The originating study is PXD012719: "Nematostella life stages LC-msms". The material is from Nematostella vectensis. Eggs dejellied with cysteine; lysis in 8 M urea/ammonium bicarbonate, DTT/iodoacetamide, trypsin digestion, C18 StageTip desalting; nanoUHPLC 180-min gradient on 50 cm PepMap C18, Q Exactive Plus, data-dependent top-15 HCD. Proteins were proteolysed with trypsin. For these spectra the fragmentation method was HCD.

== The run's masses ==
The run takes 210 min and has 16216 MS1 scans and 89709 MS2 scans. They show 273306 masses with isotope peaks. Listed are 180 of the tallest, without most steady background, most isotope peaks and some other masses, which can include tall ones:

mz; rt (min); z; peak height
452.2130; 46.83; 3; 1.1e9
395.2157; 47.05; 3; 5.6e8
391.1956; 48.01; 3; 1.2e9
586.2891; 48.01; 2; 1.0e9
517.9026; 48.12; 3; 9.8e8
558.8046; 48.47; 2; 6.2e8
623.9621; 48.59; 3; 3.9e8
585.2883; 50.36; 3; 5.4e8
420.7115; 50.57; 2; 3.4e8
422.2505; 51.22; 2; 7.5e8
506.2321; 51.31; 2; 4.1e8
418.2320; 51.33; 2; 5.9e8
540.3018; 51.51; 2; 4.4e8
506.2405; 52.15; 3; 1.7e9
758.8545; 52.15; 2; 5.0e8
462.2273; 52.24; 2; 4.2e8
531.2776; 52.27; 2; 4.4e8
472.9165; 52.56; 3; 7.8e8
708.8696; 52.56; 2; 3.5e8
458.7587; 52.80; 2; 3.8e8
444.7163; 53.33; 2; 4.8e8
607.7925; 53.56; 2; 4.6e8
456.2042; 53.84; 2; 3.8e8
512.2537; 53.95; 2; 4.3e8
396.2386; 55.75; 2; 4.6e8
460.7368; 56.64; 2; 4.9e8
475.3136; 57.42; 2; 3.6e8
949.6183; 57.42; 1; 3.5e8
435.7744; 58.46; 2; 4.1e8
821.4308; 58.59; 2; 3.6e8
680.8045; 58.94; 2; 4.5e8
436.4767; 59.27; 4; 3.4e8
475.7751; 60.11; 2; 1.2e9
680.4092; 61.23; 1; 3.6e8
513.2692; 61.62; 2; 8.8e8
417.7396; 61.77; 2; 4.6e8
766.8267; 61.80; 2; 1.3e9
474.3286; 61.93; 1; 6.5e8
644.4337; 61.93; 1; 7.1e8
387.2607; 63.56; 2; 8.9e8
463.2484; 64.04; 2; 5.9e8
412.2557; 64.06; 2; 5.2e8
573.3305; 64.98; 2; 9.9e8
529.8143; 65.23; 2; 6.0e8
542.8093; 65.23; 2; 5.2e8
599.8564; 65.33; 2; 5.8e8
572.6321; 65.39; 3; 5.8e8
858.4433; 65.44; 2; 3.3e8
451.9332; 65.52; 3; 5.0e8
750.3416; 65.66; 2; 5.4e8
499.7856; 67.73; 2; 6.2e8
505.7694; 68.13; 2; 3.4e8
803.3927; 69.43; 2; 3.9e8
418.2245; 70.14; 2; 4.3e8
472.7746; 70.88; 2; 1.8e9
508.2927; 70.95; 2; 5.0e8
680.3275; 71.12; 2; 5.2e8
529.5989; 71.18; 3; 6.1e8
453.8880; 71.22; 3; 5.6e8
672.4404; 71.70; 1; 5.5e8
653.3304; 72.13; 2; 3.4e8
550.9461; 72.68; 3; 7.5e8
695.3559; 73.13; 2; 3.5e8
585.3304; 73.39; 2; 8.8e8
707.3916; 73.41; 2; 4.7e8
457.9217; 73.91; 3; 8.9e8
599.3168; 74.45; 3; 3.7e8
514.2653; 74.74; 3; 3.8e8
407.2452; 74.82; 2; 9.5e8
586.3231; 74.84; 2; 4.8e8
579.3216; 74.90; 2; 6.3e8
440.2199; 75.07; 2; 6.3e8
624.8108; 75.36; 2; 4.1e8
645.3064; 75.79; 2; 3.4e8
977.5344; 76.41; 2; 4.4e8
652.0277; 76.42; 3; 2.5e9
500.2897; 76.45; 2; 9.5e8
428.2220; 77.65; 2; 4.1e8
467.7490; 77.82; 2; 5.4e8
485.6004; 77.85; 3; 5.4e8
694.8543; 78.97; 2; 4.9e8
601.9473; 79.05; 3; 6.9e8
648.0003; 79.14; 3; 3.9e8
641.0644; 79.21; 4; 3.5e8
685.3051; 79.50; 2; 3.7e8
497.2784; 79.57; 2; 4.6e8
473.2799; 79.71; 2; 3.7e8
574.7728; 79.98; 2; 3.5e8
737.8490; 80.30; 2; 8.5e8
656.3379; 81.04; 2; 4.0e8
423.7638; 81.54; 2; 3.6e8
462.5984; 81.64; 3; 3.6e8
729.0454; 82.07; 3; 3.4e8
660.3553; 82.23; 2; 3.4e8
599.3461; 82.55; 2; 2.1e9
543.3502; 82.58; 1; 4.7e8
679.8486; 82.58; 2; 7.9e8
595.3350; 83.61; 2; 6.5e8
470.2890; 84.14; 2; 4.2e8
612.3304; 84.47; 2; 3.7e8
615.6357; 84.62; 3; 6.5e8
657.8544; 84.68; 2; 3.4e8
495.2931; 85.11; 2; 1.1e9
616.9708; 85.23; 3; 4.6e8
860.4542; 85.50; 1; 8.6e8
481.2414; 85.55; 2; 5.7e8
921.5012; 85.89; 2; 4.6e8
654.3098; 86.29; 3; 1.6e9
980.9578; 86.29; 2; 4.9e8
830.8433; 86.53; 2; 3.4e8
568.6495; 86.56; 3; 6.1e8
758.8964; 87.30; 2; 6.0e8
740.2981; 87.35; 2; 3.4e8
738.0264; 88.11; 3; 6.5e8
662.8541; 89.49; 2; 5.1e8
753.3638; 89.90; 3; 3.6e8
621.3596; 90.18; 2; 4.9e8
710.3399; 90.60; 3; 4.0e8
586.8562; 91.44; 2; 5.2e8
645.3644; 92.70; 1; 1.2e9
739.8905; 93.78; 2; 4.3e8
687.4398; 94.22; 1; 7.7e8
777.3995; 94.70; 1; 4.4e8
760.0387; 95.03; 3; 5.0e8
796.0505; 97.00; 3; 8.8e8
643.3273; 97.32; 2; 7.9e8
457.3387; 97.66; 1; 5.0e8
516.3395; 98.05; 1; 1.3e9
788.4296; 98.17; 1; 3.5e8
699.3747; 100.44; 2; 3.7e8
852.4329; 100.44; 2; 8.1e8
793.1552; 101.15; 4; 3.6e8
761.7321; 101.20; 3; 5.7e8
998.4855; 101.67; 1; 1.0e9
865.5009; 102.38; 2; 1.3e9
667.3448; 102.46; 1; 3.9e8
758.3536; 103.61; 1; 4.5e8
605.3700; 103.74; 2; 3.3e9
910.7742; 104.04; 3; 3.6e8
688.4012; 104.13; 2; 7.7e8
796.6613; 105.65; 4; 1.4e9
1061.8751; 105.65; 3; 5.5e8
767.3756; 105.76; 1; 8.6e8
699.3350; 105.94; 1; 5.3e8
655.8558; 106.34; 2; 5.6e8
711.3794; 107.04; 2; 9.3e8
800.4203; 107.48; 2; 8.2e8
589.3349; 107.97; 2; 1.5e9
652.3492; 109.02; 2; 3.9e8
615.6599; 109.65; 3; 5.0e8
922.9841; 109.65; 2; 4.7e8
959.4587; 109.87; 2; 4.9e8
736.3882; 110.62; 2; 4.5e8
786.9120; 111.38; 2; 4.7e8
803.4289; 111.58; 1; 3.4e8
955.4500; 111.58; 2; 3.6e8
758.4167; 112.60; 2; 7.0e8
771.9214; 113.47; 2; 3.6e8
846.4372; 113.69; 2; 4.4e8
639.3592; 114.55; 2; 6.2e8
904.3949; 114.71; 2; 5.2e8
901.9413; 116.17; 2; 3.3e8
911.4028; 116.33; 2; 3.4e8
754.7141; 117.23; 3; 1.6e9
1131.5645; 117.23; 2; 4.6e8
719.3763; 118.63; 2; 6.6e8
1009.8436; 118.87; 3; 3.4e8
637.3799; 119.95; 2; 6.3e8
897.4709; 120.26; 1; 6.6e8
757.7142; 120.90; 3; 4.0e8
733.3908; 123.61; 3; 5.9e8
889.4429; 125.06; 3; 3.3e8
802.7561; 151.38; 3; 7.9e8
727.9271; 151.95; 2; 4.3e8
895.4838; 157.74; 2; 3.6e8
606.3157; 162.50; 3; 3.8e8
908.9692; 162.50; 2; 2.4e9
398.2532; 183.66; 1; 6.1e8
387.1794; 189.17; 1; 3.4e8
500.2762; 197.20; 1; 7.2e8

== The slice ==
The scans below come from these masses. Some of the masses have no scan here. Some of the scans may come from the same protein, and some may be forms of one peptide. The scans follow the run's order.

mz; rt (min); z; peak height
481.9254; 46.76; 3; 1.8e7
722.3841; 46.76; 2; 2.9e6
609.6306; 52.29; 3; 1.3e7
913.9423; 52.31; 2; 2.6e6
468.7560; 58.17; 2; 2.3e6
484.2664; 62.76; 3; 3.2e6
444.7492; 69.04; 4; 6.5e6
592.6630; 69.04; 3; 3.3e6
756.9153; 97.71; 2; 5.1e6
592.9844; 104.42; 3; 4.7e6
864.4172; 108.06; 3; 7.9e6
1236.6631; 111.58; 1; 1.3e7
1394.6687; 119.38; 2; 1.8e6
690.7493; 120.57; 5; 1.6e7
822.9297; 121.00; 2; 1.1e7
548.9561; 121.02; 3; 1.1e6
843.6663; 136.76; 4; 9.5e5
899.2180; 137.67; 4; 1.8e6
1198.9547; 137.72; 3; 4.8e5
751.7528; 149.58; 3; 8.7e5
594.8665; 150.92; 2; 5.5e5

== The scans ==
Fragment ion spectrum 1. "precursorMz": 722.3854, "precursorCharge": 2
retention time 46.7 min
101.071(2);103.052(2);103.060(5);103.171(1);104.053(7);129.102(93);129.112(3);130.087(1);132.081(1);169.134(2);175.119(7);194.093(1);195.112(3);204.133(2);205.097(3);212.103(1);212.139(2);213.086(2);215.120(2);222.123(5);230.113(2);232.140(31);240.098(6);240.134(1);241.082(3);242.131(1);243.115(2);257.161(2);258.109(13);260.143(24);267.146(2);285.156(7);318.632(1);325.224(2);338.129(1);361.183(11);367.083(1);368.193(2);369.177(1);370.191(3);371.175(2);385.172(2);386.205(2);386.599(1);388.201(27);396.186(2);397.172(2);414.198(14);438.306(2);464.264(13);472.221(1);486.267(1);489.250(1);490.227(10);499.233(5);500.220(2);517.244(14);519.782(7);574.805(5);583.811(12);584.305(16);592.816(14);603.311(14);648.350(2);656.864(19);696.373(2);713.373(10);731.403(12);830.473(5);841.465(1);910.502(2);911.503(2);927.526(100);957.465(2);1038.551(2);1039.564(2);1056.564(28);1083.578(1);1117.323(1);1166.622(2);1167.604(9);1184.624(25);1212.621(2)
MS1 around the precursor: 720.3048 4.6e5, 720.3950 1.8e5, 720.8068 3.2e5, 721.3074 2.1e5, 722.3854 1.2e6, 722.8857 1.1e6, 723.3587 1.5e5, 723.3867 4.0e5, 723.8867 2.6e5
Labelled peaks:
  101.071 Imm-Q
  104.053 Imm-M
  129.112 Imm-R
  175.119 y1
  230.113 int(QE-CO)
  232.140 y2
  240.098 int(QE-H2O)
  242.131 b2-H2O
  243.115 b2-NH3
  257.161 int(KQ)
  258.109 int(QE)
  260.143 b2
  325.224 int(PVK)
  361.183 y3
  368.193 int(KQE-H2O)
  370.191 b3-H2O
  371.175 b3-NH3
  386.205 int(KQE)
  388.201 b3
  438.306 int(PVKI)
  464.264 y8 2+
  472.221 y4-H2O
  489.250 a4
  490.227 y4
  499.233 b4-H2O
  500.220 b4-NH3
  517.244 b4
  519.782 y9-H2O 2+
  583.811 y10-H2O 2+
  584.305 y10-NH3 2+
  592.816 y10 2+
  603.311 y5
  648.350 y11-NH3 2+
  656.864 y11 2+
  713.373 b6
  731.403 y6
  830.473 y7
  841.465 b7
  910.502 y8-NH3
  911.503 y8-NH3 M+1
  927.526 y8
  1038.551 y9-H2O
  1056.564 y9
  1083.578 b9
  1166.622 y10-H2O
  1167.604 y10-NH3
  1184.624 y10
  1212.621 b10
Leading candidate: MKQEPVKIEEGR (0.99)

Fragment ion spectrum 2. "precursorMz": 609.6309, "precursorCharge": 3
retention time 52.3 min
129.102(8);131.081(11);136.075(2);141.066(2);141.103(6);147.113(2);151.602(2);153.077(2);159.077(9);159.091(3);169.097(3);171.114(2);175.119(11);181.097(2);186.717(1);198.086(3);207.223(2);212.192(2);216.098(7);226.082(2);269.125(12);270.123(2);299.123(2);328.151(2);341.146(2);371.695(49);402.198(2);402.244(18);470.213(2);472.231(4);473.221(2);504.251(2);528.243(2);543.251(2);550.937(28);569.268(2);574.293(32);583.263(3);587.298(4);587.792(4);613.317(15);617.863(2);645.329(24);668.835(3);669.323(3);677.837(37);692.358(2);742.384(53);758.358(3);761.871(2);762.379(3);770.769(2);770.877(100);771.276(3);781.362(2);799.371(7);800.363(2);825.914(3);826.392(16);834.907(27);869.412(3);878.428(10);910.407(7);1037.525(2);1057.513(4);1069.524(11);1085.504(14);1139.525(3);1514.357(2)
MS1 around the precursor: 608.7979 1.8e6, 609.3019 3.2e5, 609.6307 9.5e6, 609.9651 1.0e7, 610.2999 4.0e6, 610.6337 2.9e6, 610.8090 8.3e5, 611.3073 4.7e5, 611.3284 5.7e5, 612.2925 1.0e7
Labelled peaks:
  131.081 a2
  141.066 b2-H2O
  141.103 int(PA-CO)
  159.077 b2
  159.091 Imm-W
  169.097 int(PA)
  175.119 y1
  198.086 int(SQ-H2O)
  216.098 int(SQ)
  269.125 b3-H2O
  328.151 int(PTE)
  341.146 int(PAGD)
  371.695 y7 2+
  402.244 y3
  472.231 int(WER)
  543.251 b9 2+
  574.293 y5
  583.263 b10-NH3 2+
  613.317 y11 2+
  645.329 y6
  668.835 y12-H2O 2+
  669.323 y12-NH3 2+
  677.837 y12 2+
  742.384 y7
  758.358 b6
  761.871 y13-H2O 2+
  762.379 y13-H2O 2+ M+1
  770.877 y13 2+
  826.392 y14-NH3 2+
  834.907 y14 2+
  869.412 y15-H2O 2+
  878.428 y15 2+
  1069.524 y10
  1085.504 b9
Leading candidate: ASQWERPTEPAGDQVR (0.99)

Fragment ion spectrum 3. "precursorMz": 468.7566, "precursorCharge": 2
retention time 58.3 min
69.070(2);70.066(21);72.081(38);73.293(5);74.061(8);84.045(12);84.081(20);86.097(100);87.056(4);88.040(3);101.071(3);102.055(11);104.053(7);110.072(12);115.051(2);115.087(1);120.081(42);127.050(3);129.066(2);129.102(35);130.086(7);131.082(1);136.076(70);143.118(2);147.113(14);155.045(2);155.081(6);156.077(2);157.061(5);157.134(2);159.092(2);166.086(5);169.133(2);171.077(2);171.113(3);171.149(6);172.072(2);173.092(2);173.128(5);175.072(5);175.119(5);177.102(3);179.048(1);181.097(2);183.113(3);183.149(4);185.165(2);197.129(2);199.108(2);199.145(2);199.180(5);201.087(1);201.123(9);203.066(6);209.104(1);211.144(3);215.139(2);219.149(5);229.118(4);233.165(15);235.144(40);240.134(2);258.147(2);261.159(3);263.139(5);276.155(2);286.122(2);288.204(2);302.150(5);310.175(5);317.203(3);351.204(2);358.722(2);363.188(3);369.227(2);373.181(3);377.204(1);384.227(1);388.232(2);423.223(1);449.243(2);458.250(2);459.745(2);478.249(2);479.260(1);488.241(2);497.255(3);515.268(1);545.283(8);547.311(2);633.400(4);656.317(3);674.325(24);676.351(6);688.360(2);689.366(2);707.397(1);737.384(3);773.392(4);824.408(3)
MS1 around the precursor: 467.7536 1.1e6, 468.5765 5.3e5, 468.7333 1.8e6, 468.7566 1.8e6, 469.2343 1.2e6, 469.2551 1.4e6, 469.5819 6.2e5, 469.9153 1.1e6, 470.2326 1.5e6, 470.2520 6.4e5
Labelled peaks:
  84.045 Imm-E-H2O
  84.081 Imm-K-NH3
  86.097 Imm-L/I
  102.055 Imm-E
  120.081 Imm-F
  129.102 y1-H2O
  130.086 y1-NH3
  147.113 y1
  233.165 a2
  258.147 y2-H2O
  261.159 b2
  276.155 y2
  363.188 y3
  459.745 precursor-H2O 2+
  547.311 y5
  676.351 y6
Leading candidate: FIEAISEK (0.60)

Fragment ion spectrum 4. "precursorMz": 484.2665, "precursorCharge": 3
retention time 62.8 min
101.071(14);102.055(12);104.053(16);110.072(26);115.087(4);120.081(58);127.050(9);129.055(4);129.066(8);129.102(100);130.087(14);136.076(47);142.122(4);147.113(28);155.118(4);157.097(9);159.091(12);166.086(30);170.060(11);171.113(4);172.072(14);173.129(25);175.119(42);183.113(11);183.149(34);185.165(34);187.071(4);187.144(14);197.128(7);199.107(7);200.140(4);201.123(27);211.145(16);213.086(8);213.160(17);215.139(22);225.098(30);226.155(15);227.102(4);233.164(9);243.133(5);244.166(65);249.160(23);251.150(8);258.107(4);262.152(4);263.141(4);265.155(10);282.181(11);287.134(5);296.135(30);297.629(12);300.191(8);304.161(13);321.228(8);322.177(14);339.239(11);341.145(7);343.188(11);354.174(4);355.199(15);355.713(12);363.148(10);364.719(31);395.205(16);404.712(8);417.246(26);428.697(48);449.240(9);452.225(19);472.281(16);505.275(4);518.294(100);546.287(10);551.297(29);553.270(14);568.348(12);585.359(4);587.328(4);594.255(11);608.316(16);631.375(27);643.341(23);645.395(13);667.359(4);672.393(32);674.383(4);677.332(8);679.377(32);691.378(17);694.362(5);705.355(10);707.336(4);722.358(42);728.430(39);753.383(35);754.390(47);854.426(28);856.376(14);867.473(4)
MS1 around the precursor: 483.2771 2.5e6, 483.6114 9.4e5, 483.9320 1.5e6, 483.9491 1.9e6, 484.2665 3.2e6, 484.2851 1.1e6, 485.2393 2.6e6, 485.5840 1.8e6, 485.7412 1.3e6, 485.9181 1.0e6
Labelled peaks:
  102.055 Imm-E
  110.072 Imm-H
  175.119 y1
  225.098 b2
  287.134 y2-NH3
  296.135 b3
  304.161 y2
  355.713 y6-H2O 2+
  364.719 y6 2+
  395.205 b4
  417.246 y3
  452.225 b5
  518.294 y4
  551.297 b6
  608.316 b7
  631.375 y5
  694.362 a8
  722.358 b8
  728.430 y6
Leading candidate: SHAVGVGNPLTLER isolated at M+1 (0.99)

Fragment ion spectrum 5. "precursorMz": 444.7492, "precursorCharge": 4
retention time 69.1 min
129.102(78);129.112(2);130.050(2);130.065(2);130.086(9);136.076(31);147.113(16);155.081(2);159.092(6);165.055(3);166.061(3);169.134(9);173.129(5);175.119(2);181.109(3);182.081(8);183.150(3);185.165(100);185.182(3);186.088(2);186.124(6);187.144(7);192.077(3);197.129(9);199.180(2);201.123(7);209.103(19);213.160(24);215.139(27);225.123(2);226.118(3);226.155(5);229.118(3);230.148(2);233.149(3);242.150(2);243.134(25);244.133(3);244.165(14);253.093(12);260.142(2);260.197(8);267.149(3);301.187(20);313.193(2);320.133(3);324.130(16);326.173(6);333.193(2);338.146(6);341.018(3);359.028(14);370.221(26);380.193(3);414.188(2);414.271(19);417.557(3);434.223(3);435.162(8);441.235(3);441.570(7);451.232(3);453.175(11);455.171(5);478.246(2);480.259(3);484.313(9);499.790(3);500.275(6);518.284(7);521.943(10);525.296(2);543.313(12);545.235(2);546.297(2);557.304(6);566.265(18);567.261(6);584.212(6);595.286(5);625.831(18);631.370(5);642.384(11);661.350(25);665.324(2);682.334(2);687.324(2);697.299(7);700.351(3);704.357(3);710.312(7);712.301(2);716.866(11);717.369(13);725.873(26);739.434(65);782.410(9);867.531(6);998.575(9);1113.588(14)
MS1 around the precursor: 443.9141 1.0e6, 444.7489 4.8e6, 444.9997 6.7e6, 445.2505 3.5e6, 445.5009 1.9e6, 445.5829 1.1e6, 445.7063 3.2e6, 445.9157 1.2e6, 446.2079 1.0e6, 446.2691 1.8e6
Labelled peaks:
  129.102 y1-H2O
  130.086 y1-NH3
  147.113 y1
  155.081 int(GP)
  169.134 int(PV-CO)
  181.109 int(AH-CO)
  185.165 a2
  197.129 int(PV)
  201.123 int(VE-CO)
  209.103 int(AH)
  213.160 b2
  215.139 int(LE-CO)
  225.123 int(LE-H2O)
  226.155 y2-H2O
  229.118 int(VE)
  243.134 int(LE)
  244.165 y2
  253.093 int(HD)
  260.142 int(MK)
  301.187 y3
  320.133 int(EAH-H2O)
  324.130 int(AHD)
  326.173 int(PVE)
  338.146 int(EAH)
  370.221 y7 2+
  414.271 y4
  417.557 y11 3+
  441.235 y12 3+
  451.232 int(LEAH)
  453.175 int(EAHD)
  455.171 int(AHDM)
  499.790 y9 2+
  521.943 y14 3+
  543.313 y5
  557.304 y10 2+
  625.831 y11 2+
  642.384 y6
  661.350 y12 2+
  716.866 y13-H2O 2+
  717.369 y13-H2O 2+ M+1
  725.873 y13 2+
  739.434 y7
  782.410 y14 2+
  867.531 y8
  998.575 y9
  1113.588 y10
Leading candidate: LVLEAHDMKPVELGPK (0.99)

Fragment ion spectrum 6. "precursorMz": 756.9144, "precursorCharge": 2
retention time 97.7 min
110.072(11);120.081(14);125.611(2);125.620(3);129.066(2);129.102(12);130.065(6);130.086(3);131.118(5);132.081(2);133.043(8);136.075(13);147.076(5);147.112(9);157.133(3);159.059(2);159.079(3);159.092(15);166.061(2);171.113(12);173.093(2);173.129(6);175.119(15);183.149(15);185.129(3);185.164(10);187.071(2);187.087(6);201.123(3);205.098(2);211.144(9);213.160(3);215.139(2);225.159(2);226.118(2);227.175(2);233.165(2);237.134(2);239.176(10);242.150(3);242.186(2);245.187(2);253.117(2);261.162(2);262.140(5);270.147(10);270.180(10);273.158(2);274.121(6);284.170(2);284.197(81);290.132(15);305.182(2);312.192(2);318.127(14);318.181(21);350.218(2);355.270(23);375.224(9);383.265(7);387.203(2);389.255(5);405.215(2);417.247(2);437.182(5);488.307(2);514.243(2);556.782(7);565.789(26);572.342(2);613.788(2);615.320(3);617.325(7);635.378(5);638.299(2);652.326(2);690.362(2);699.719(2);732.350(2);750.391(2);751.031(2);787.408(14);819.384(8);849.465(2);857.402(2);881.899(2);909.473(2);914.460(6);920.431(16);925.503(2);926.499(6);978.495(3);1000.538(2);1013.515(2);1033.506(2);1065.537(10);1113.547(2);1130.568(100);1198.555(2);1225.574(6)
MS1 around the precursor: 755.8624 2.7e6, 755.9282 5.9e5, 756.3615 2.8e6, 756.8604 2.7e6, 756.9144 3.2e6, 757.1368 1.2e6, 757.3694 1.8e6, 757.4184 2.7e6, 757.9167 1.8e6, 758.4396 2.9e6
Labelled peaks:
  171.113 b2
  175.119 y1
  183.149 int(PL-CO)
  185.164 int(LV-CO)
  211.144 int(PL)
  213.160 int(LV)
  215.139 int(LT)
  270.180 int(GLV)
  284.197 b3
  312.192 int(PLT)
  355.270 a4
  383.265 b4
  556.782 y10-H2O 2+
  565.789 y10 2+
  615.320 y11 2+
  617.325 y5
  732.350 y6
  819.384 y7
  920.431 y8
  1033.506 y9
  1113.547 y10-NH3
  1130.568 y10
Leading candidate: LGLVPLTSDEVVDR (0.99)

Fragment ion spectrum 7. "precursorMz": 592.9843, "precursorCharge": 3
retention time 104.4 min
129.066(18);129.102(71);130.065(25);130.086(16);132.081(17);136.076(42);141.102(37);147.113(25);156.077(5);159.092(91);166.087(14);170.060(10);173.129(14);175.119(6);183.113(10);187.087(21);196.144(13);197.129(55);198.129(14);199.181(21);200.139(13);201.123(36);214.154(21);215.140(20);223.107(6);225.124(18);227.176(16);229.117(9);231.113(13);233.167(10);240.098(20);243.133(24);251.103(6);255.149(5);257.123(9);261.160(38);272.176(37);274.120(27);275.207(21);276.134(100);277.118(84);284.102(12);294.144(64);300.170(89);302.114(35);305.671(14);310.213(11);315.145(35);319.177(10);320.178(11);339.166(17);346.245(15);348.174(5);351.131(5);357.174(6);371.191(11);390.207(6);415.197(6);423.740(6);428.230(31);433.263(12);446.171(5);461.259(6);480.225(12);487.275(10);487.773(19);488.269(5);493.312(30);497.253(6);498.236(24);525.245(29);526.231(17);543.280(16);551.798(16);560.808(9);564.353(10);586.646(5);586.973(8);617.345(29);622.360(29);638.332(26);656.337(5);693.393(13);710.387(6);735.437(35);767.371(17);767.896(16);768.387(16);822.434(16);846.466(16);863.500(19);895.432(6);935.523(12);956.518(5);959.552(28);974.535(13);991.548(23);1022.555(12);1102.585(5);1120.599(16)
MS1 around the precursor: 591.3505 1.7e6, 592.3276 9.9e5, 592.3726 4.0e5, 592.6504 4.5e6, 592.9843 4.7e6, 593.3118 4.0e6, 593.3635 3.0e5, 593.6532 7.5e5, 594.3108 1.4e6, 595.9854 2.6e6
Labelled peaks:
  129.102 y1-H2O
  130.086 y1-NH3
  147.113 y1
  159.092 Imm-W
  214.154 a2
  225.124 b2-NH3
  275.207 y2
  339.166 b3-H2O
  346.245 y3
  357.174 b3
  371.191 int(LEQ)
  415.197 int(LDW)
  423.740 y7-NH3 2+
  487.275 y8-H2O 2+
  487.773 y8-NH3 2+
  493.312 y4
  525.245 b4-H2O
  526.231 b4-NH3
  551.798 y9-H2O 2+
  560.808 y9 2+
  586.646 precursor-H2O 3+
  586.973 precursor-NH3 3+
  617.345 y10 2+
  622.360 y5
  638.332 b5-H2O
  656.337 b5
  710.387 y11 2+
  735.437 y6
  767.371 b6-H2O
  767.896 y12 2+
  846.466 y7-NH3
  863.500 y7
  895.432 b7-H2O
  974.535 y8-NH3
  991.548 y8
  1102.585 y9-H2O
  1120.599 y9
Leading candidate: QLDWLEQQLEFAKK isolated at M+1 (0.99)

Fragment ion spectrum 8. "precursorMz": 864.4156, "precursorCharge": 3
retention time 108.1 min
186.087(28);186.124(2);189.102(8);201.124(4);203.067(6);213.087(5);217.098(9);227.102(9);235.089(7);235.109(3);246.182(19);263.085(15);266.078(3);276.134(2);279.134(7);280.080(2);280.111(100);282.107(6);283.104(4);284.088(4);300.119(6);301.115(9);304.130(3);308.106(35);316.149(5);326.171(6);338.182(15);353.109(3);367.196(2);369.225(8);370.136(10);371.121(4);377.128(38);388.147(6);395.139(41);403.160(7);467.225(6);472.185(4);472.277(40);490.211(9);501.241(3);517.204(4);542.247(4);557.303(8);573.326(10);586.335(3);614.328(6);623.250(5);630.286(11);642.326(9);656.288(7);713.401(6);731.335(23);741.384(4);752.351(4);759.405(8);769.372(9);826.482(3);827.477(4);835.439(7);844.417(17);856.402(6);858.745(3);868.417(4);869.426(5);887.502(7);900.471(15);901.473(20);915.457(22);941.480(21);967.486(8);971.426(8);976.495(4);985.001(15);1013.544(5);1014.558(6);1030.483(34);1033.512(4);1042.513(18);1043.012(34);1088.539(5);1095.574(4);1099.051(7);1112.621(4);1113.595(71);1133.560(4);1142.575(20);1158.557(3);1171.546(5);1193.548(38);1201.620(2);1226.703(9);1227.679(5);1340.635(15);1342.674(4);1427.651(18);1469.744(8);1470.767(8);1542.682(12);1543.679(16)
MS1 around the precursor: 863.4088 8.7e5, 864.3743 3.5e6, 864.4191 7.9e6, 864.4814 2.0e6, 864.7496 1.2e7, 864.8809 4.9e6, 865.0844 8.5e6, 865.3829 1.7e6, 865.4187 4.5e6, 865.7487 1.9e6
Labelled peaks:
  201.124 int(SI)
  203.067 int(DS)
  213.087 int(PD)
  217.098 int(FS-H2O)
  227.102 int(PE)
  235.109 int(FS)
  246.182 y2
  280.111 a2
  282.107 int(DSP-H2O)
  300.119 int(DSP)
  308.106 b2
  316.149 int(SID)
  326.171 int(PEV)
  377.128 b3-H2O
  395.139 b3
  472.277 y4
  490.211 b4-H2O
  542.247 int(PDSLE)
  557.303 y9 2+
  573.326 y5
  623.250 b5
  642.326 int(PEKWT)
  656.288 int(PDSLEN)
  759.405 y6
  835.439 y14 2+
  858.745 precursor-NH3 3+
  887.502 y7
  941.480 y16 2+
  976.495 y17-NH3 2+
  985.001 y17 2+
  1033.512 y18-H2O 2+
  1042.513 y18 2+
  1043.012 y18 2+ M+1
  1095.574 y9-H2O
  1099.051 y19 2+
  1113.595 y9
  1133.560 y20-H2O 2+
  1142.575 y20 2+
Leading candidate: C(cam)FSIDSPDSLENIPEKWTPEVK (0.99)

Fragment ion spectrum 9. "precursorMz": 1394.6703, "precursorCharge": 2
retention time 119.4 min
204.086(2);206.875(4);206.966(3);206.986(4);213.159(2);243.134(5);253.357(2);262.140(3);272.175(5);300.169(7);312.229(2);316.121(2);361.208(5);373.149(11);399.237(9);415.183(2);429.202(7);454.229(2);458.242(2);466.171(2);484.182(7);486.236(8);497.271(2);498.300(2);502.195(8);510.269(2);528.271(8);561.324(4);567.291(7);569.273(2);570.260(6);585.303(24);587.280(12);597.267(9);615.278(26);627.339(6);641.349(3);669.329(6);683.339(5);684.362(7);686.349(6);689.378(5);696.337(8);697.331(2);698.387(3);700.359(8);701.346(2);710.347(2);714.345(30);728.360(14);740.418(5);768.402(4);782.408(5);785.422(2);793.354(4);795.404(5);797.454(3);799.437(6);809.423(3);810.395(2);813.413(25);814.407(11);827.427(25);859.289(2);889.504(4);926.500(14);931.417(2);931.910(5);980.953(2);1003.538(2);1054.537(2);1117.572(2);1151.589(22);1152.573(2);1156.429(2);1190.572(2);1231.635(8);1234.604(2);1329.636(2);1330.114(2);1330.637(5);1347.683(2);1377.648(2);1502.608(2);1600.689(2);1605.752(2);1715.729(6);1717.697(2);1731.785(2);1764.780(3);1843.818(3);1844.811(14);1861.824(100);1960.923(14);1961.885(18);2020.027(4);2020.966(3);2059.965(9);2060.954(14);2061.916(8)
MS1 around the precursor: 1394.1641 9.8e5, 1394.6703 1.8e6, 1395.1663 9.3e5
Labelled peaks:
  213.159 int(IV)
  243.134 b2
  262.140 y2
  272.175 int(WI-CO)
  300.169 int(WI)
  312.229 int(IVV)
  361.208 y3
  373.149 int(GEW)
  399.237 int(WIV)
  429.202 b4
  486.236 int(GEWI)
  502.195 int(EGEW)
  561.324 y5
  587.280 a5
  597.267 b5-H2O
  615.278 b5
  689.378 y6
  710.347 b6-H2O
  728.360 b6
  799.437 a7
  809.423 b7-H2O
  827.427 b7
  889.504 y8
  926.500 b8
  931.417 y16 2+
  980.953 y17 2+
  1003.538 y9
  1117.572 y10
  1231.635 y11
  1329.636 y12-NH3
  1330.637 y12-NH3 M+1
  1764.780 y15
  1843.818 y16-H2O
  1844.811 y16-NH3
  1861.824 y16
  1960.923 y17
  2059.965 y18
  2060.954 y18 M+1
Leading candidate: IEGEWIVVPC(cam)EEDNNNSIQSLVDK isolated at M+1 (0.99)

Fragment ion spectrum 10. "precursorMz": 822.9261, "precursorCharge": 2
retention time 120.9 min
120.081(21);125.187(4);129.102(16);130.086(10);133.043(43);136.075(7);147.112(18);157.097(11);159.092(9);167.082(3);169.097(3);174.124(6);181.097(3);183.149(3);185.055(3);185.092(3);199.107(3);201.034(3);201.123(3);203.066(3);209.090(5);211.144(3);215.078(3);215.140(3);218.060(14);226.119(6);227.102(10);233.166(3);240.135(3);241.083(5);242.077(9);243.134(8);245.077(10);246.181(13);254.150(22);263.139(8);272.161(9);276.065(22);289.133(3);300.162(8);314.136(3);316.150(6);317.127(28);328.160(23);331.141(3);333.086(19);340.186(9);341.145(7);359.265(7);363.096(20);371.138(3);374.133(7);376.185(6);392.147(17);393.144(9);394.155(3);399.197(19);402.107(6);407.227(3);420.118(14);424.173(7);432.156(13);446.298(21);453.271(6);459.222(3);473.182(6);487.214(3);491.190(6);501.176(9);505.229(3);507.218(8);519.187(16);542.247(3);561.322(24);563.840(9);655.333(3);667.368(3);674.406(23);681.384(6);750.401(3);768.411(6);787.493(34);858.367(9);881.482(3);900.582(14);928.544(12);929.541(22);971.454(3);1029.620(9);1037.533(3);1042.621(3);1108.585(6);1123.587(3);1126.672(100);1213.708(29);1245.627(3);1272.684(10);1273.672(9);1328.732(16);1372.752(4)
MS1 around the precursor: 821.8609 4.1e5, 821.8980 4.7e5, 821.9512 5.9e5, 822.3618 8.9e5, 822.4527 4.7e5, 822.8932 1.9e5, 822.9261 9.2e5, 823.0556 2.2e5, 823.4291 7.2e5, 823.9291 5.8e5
Labelled peaks:
  129.102 a2
  130.086 y1-NH3
  133.043 Imm-C(cam)
  147.112 y1
  157.097 b2
  167.082 int(SP-H2O)
  185.055 int(DS-H2O)
  185.092 int(SP)
  199.107 int(PE-CO)
  201.123 int(SL)
  203.066 int(DS)
  215.140 int(EI-CO)
  218.060 int(GC(cam))
  227.102 int(PE)
  243.134 int(EI)
  246.181 y2
  276.065 int(C(cam)D)
  289.133 a3
  314.136 int(SPE)
  316.150 int(IDS)
  317.127 b3
  333.086 int(GC(cam)D)
  340.186 int(PEI)
  359.265 y3
  363.096 int(C(cam)DS)
  420.118 int(GC(cam)DS)
  432.156 b4
  446.298 y4
  453.271 int(PEIL)
  491.190 a5
  501.176 b5-H2O
  519.187 b5
  561.322 y5
  563.840 y10 2+
  674.406 y6
  681.384 int(PEILID)
  787.493 y7
  858.367 b8
  900.582 y8
  971.454 b9
  1029.620 y9
  1126.672 y10
  1213.708 y11
  1328.732 y12
Leading candidate: VGC(cam)DSPEILIDSLVK (0.99)

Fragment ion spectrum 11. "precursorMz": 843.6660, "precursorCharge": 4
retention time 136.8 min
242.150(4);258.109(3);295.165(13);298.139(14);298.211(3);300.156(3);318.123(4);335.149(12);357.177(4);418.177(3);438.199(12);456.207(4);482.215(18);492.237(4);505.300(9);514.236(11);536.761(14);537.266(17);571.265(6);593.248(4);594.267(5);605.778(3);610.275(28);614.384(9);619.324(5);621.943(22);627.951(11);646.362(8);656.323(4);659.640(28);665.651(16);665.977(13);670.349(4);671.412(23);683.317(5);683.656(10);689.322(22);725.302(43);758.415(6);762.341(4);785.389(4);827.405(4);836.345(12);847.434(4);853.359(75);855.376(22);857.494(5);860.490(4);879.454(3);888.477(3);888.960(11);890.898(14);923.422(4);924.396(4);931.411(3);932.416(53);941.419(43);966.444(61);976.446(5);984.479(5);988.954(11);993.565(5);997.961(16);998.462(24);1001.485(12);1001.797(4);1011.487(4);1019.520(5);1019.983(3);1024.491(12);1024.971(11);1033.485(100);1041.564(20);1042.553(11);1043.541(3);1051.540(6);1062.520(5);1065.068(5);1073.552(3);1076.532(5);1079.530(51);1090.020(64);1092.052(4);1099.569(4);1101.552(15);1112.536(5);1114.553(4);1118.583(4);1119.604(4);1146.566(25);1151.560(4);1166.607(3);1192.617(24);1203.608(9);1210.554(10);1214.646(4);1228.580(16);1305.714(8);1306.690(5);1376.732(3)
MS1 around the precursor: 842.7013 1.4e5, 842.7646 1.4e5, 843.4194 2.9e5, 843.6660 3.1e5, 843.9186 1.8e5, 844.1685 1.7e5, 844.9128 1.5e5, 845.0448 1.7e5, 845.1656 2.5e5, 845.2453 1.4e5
Labelled peaks:
  242.150 int(LQ)
  258.109 int(ADA)
  298.211 int(LAL)
  318.123 y2-NH3
  335.149 y2
  357.177 int(LQD)
  418.177 y6-H2O 2+
  482.215 y3
  593.248 y4-NH3
  594.267 b15 3+
  610.275 y4
  627.951 b16 3+
  665.651 b17 3+
  689.322 b18 3+
  725.302 y5
  762.341 b12 2+
  853.359 y6
  855.376 b14 2+
  888.960 y15 2+
  890.898 b15 2+
  932.416 b16-H2O 2+
  941.419 b16 2+
  966.444 y7
  988.954 b17-H2O 2+
  997.961 b17 2+
  998.462 b17 2+ M+1
  1024.971 b18-NH3 2+
  1033.485 b18 2+
  1079.530 y8
  1090.020 b19 2+
  1146.566 b20 2+
  1192.617 y9
  1376.732 y11
Leading candidate: ARNDELKHWEEDADATLALIILQDQFC(cam)R isolated at M+1 (0.99)

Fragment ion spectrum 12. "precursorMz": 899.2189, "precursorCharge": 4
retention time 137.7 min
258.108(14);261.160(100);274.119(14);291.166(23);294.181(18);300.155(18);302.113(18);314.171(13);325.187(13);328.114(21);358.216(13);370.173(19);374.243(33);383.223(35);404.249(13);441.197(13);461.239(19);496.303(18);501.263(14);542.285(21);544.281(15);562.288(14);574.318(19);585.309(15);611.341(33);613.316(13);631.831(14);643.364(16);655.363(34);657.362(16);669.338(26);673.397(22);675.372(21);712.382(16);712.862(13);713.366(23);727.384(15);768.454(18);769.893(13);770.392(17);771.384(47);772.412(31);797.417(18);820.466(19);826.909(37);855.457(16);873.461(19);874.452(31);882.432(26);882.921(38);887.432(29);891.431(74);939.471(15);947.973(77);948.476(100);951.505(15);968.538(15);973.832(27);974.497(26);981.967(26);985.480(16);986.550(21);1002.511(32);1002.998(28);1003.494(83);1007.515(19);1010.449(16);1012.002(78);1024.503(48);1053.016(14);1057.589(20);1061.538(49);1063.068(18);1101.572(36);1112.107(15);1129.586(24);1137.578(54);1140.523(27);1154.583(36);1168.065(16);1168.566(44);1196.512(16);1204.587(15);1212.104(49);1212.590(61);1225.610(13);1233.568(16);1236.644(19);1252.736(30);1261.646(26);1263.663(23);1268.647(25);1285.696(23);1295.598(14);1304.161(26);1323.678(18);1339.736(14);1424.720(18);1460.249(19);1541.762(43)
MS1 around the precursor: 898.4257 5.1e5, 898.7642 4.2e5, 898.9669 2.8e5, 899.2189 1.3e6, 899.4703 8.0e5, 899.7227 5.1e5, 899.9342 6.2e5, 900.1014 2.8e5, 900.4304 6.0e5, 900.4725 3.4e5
Labelled peaks:
  261.160 b2
  274.119 int(DW-CO)
  300.155 int(TPT)
  302.113 int(DW)
  314.171 int(IAE)
  374.243 b3
  383.223 y3
  461.239 int(FIAE)
  496.303 y4
  574.318 b5
  611.341 int(PTIAID)
  643.364 y5
  657.362 b6-H2O
  675.372 b6
  712.862 y12 2+
  713.366 y12 2+ M+1
  769.893 y13 2+
  770.392 y13 2+ M+1
  772.412 b7
  826.909 y14 2+
  855.457 b8-H2O
  873.461 b8
  882.432 y15-H2O 2+
  882.921 y15-NH3 2+
  887.432 y7
  891.431 y15 2+
  939.471 y16-NH3 2+
  947.973 y16 2+
  948.476 y16 2+ M+1
  968.538 b9-H2O
  986.550 b9
  1002.998 y17-H2O 2+
  1003.494 y17-NH3 2+
  1012.002 y17 2+
  1024.503 y8
  1053.016 y18-NH3 2+
  1057.589 b10
  1061.538 y18 2+
  1137.578 y9
  1154.583 y19 2+
  1212.104 y20 2+
  1236.644 y10
  1268.647 y21 2+
  1285.696 b12
  1304.161 y22 2+
  1323.678 y11
  1424.720 y12
Leading candidate: IFIAETPTIAIDWVQIENNTSVLHDEFIAHR isolated at M+1 (0.99)

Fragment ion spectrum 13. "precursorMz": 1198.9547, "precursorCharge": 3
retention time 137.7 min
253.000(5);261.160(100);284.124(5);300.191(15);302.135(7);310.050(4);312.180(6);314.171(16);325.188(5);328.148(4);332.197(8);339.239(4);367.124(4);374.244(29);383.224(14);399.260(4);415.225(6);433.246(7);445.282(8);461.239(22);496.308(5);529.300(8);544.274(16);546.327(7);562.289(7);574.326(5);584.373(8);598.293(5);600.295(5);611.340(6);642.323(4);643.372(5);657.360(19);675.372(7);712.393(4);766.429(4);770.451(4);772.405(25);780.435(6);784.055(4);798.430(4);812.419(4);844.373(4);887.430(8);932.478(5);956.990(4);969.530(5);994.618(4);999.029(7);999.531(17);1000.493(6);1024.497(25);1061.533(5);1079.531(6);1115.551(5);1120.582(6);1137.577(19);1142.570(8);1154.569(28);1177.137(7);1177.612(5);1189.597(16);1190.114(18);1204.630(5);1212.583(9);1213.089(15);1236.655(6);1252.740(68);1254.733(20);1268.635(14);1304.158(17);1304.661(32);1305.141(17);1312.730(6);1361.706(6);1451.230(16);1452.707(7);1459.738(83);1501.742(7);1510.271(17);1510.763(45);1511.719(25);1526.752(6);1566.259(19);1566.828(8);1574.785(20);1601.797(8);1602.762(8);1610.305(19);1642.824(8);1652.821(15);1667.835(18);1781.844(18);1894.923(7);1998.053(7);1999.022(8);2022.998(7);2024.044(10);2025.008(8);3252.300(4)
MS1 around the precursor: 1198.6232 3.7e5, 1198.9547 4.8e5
Labelled peaks:
  261.160 b2
  284.124 int(AET-H2O)
  300.191 int(SVL)
  302.135 int(AET)
  312.180 y2
  314.171 int(IAE)
  328.148 int(ETP)
  332.197 int(FIA)
  374.244 b3
  399.260 int(TIAI)
  445.282 b4
  461.239 int(FIAE)
  496.308 y4
  546.327 a5
  574.326 b5
  611.340 int(PTIAID)
  643.372 y5
  657.360 b6-H2O
  675.372 b6
  772.405 y6
  887.430 y7
  1024.497 y8
  1061.533 y18 2+
  1137.577 y9
  1154.569 y19 2+
  1236.655 y10
  1268.635 y21 2+
  1304.158 y22 2+
  1304.661 y22 2+ M+1
  1451.230 y25-NH3 2+
  1459.738 y25 2+
  1501.742 y26-NH3 2+
  1510.271 y26 2+
  1510.763 y26 2+ M+1
  1566.259 y27-NH3 2+
  1574.785 y27 2+
  1601.797 y28-NH3 2+
  1610.305 y28 2+
  1652.821 y14
  1781.844 y15
  1894.923 y16
  2022.998 y17
Leading candidate: IFIAETPTIAIDWVQIENNTSVLHDEFIAHR isolated at M+2 (0.99)

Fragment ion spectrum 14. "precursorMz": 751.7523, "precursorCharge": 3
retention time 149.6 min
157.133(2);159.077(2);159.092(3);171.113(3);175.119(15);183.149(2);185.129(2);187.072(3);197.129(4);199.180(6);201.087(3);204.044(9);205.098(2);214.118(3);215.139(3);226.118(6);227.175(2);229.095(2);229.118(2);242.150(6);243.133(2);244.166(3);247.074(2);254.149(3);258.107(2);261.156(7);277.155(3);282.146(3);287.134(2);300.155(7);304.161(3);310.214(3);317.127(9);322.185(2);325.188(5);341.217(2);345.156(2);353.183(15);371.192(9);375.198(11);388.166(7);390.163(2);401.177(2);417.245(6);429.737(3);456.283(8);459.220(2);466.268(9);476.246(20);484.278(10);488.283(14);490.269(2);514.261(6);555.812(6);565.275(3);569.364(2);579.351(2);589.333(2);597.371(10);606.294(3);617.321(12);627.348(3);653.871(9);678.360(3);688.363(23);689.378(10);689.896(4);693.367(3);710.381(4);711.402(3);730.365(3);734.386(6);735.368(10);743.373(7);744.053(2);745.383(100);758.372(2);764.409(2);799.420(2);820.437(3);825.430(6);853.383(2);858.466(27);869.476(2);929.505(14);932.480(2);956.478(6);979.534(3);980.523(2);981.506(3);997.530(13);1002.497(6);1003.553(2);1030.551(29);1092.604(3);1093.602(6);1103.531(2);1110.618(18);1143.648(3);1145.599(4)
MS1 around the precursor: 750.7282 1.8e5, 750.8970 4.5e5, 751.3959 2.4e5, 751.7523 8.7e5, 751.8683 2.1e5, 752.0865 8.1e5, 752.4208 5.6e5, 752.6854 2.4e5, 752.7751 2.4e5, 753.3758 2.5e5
Labelled peaks:
  157.133 int(IA-CO)
  159.077 a2
  171.113 int(GI)
  175.119 y1
  185.129 int(IA)
  187.072 b2
  197.129 int(IT-H2O)
  199.180 int(LI-CO)
  201.087 int(AE)
  215.139 int(IT)
  227.175 int(LI)
  242.150 int(QL)
  243.133 int(LE)
  258.107 int(GAE)
  282.146 b3-H2O
  287.134 y2-NH3
  300.155 b3
  304.161 y2
  341.217 int(LIN)
  353.183 b4-H2O
  371.192 b4
  401.177 int(NGTQ)
  417.245 y3
  429.737 y8 2+
  456.283 a5
  466.268 b5-H2O
  484.278 b5
  488.283 y4
  579.351 b6-H2O
  617.321 y5
  688.363 y6
  711.402 b7
  745.383 y7
  820.437 y16-NH3 2+
  858.466 y8
  869.476 b9
  929.505 y9
  997.530 b10
  1030.551 y10
  1092.604 b11-H2O
  1110.618 b11
Leading candidate: EGIALINGTQLITALGAEALER (0.99)

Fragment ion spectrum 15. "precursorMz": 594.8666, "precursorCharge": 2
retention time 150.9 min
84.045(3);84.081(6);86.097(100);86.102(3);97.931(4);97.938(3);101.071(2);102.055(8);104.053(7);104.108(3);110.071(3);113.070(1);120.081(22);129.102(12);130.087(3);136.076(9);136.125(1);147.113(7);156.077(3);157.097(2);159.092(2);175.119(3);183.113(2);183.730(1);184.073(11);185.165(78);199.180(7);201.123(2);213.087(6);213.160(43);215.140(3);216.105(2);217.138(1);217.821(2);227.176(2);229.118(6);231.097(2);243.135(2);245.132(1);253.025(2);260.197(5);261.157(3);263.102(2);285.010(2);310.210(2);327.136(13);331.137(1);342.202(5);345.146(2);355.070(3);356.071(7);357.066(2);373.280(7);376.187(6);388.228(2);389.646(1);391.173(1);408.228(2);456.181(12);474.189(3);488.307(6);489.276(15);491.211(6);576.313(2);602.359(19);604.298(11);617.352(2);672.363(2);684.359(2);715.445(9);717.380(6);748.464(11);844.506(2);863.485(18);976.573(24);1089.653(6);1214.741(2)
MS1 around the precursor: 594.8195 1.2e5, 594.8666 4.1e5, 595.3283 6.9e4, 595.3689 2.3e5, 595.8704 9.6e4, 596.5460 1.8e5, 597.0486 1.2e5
Labelled peaks:
  84.081 Imm-K-NH3
  86.097 Imm-L/I
  120.081 Imm-F
  129.102 y1-H2O
  130.087 y1-NH3
  147.113 y1
  185.165 a2
  199.180 int(LL-CO)
  201.123 int(LD-CO)
  213.160 b2
  227.176 int(LL)
  229.118 int(LD)
  260.197 y2
  261.157 int(FL)
  263.102 int(DF)
  342.202 int(LLD)
  373.280 y3
  376.187 int(LDF)
  488.307 y4
  491.211 int(DFLD)
  748.464 y6
  863.485 y7
  976.573 y8
  1089.653 y9
Leading candidate: VLLDFLDLLK (0.99)

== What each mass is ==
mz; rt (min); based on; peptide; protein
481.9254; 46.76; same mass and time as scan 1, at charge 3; MKQEPVKIEEGR; Uncharacterized protein (A7S9Y5)
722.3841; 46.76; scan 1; MKQEPVKIEEGR; Uncharacterized protein (A7S9Y5)
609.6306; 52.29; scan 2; ASQWERPTEPAGDQVR; Peptidyl-prolyl cis-trans isomerase (A7SG38)
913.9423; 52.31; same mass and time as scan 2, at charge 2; ASQWERPTEPAGDQVR; Peptidyl-prolyl cis-trans isomerase (A7SG38)
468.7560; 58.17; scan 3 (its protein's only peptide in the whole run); FIEAISEK (uncertain); RNA cytidine acetyltransferase (A7RGZ2), if the peptide is right (rests on one peptide)
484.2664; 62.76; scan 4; SHAVGVGNPLTLER isolated at M+1; Histidine ammonia-lyase (A7RNI1)
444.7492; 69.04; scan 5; LVLEAHDMKPVELGPK; Histidine ammonia-lyase (A7RNI1)
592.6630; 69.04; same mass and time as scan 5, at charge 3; LVLEAHDMKPVELGPK; Histidine ammonia-lyase (A7RNI1)
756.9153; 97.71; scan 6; LGLVPLTSDEVVDR; DNA-directed RNA polymerase II subunit RPB3 (A7SI64)
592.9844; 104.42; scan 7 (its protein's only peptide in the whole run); QLDWLEQQLEFAKK isolated at M+1; Calcineurin-like phosphoesterase domain-containing protein (A7RNV6) (rests on one peptide)
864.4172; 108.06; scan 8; C(cam)FSIDSPDSLENIPEKWTPEVK; Uncharacterized protein (A7S9Y5)
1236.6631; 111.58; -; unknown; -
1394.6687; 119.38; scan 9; IEGEWIVVPC(cam)EEDNNNSIQSLVDK isolated at M+1; Histidine ammonia-lyase (A7RNI1)
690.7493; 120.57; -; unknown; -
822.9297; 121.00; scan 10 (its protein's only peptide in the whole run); VGC(cam)DSPEILIDSLVK; Calcineurin-like phosphoesterase domain-containing protein (A7RNV6) (rests on one peptide)
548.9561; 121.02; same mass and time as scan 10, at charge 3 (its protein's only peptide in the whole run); VGC(cam)DSPEILIDSLVK; Calcineurin-like phosphoesterase domain-containing protein (A7RNV6) (rests on one peptide)
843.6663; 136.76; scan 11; ARNDELKHWEEDADATLALIILQDQFC(cam)R isolated at M+1; DUF924-domain-containing protein (A7SLK6)
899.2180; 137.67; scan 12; IFIAETPTIAIDWVQIENNTSVLHDEFIAHR isolated at M+1; DNA-directed RNA polymerase II subunit RPB3 (A7SI64)
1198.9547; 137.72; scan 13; IFIAETPTIAIDWVQIENNTSVLHDEFIAHR isolated at M+2; DNA-directed RNA polymerase II subunit RPB3 (A7SI64)
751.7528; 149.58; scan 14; EGIALINGTQLITALGAEALER; Histidine ammonia-lyase (A7RNI1)
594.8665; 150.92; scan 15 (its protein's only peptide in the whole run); VLLDFLDLLK; Prolyl 4-hydroxylase alpha subunit domain-containing protein (A7T0N2) (rests on one peptide)

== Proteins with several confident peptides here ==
- Scans 1 and 8: 2 peptides of Uncharacterized protein (NEMVEDRAFT_v1g243859, A7S9Y5). These scans cover residues 83-104 and 134-145 of its 192 residues.
- Scans 4, 5, 9 and 14: 4 peptides of Histidine ammonia-lyase (NEMVEDRAFT_v1g160941, A7RNI1). These scans cover residues 7-30, 193-206 and 286-323 of its 646 residues.
- Scans 6, 12 and 13: 2 peptides of DNA-directed RNA polymerase II subunit RPB3 (NEMVEDRAFT_v1g190101, A7SI64). These scans cover residues 37-81 of its 274 residues.
- Scans 7 and 10: 2 peptides of Calcineurin-like phosphoesterase domain-containing protein (NEMVEDRAFT_v1g239660, A7RNV6). These scans cover residues 132-146 and 305-318 of its 528 residues.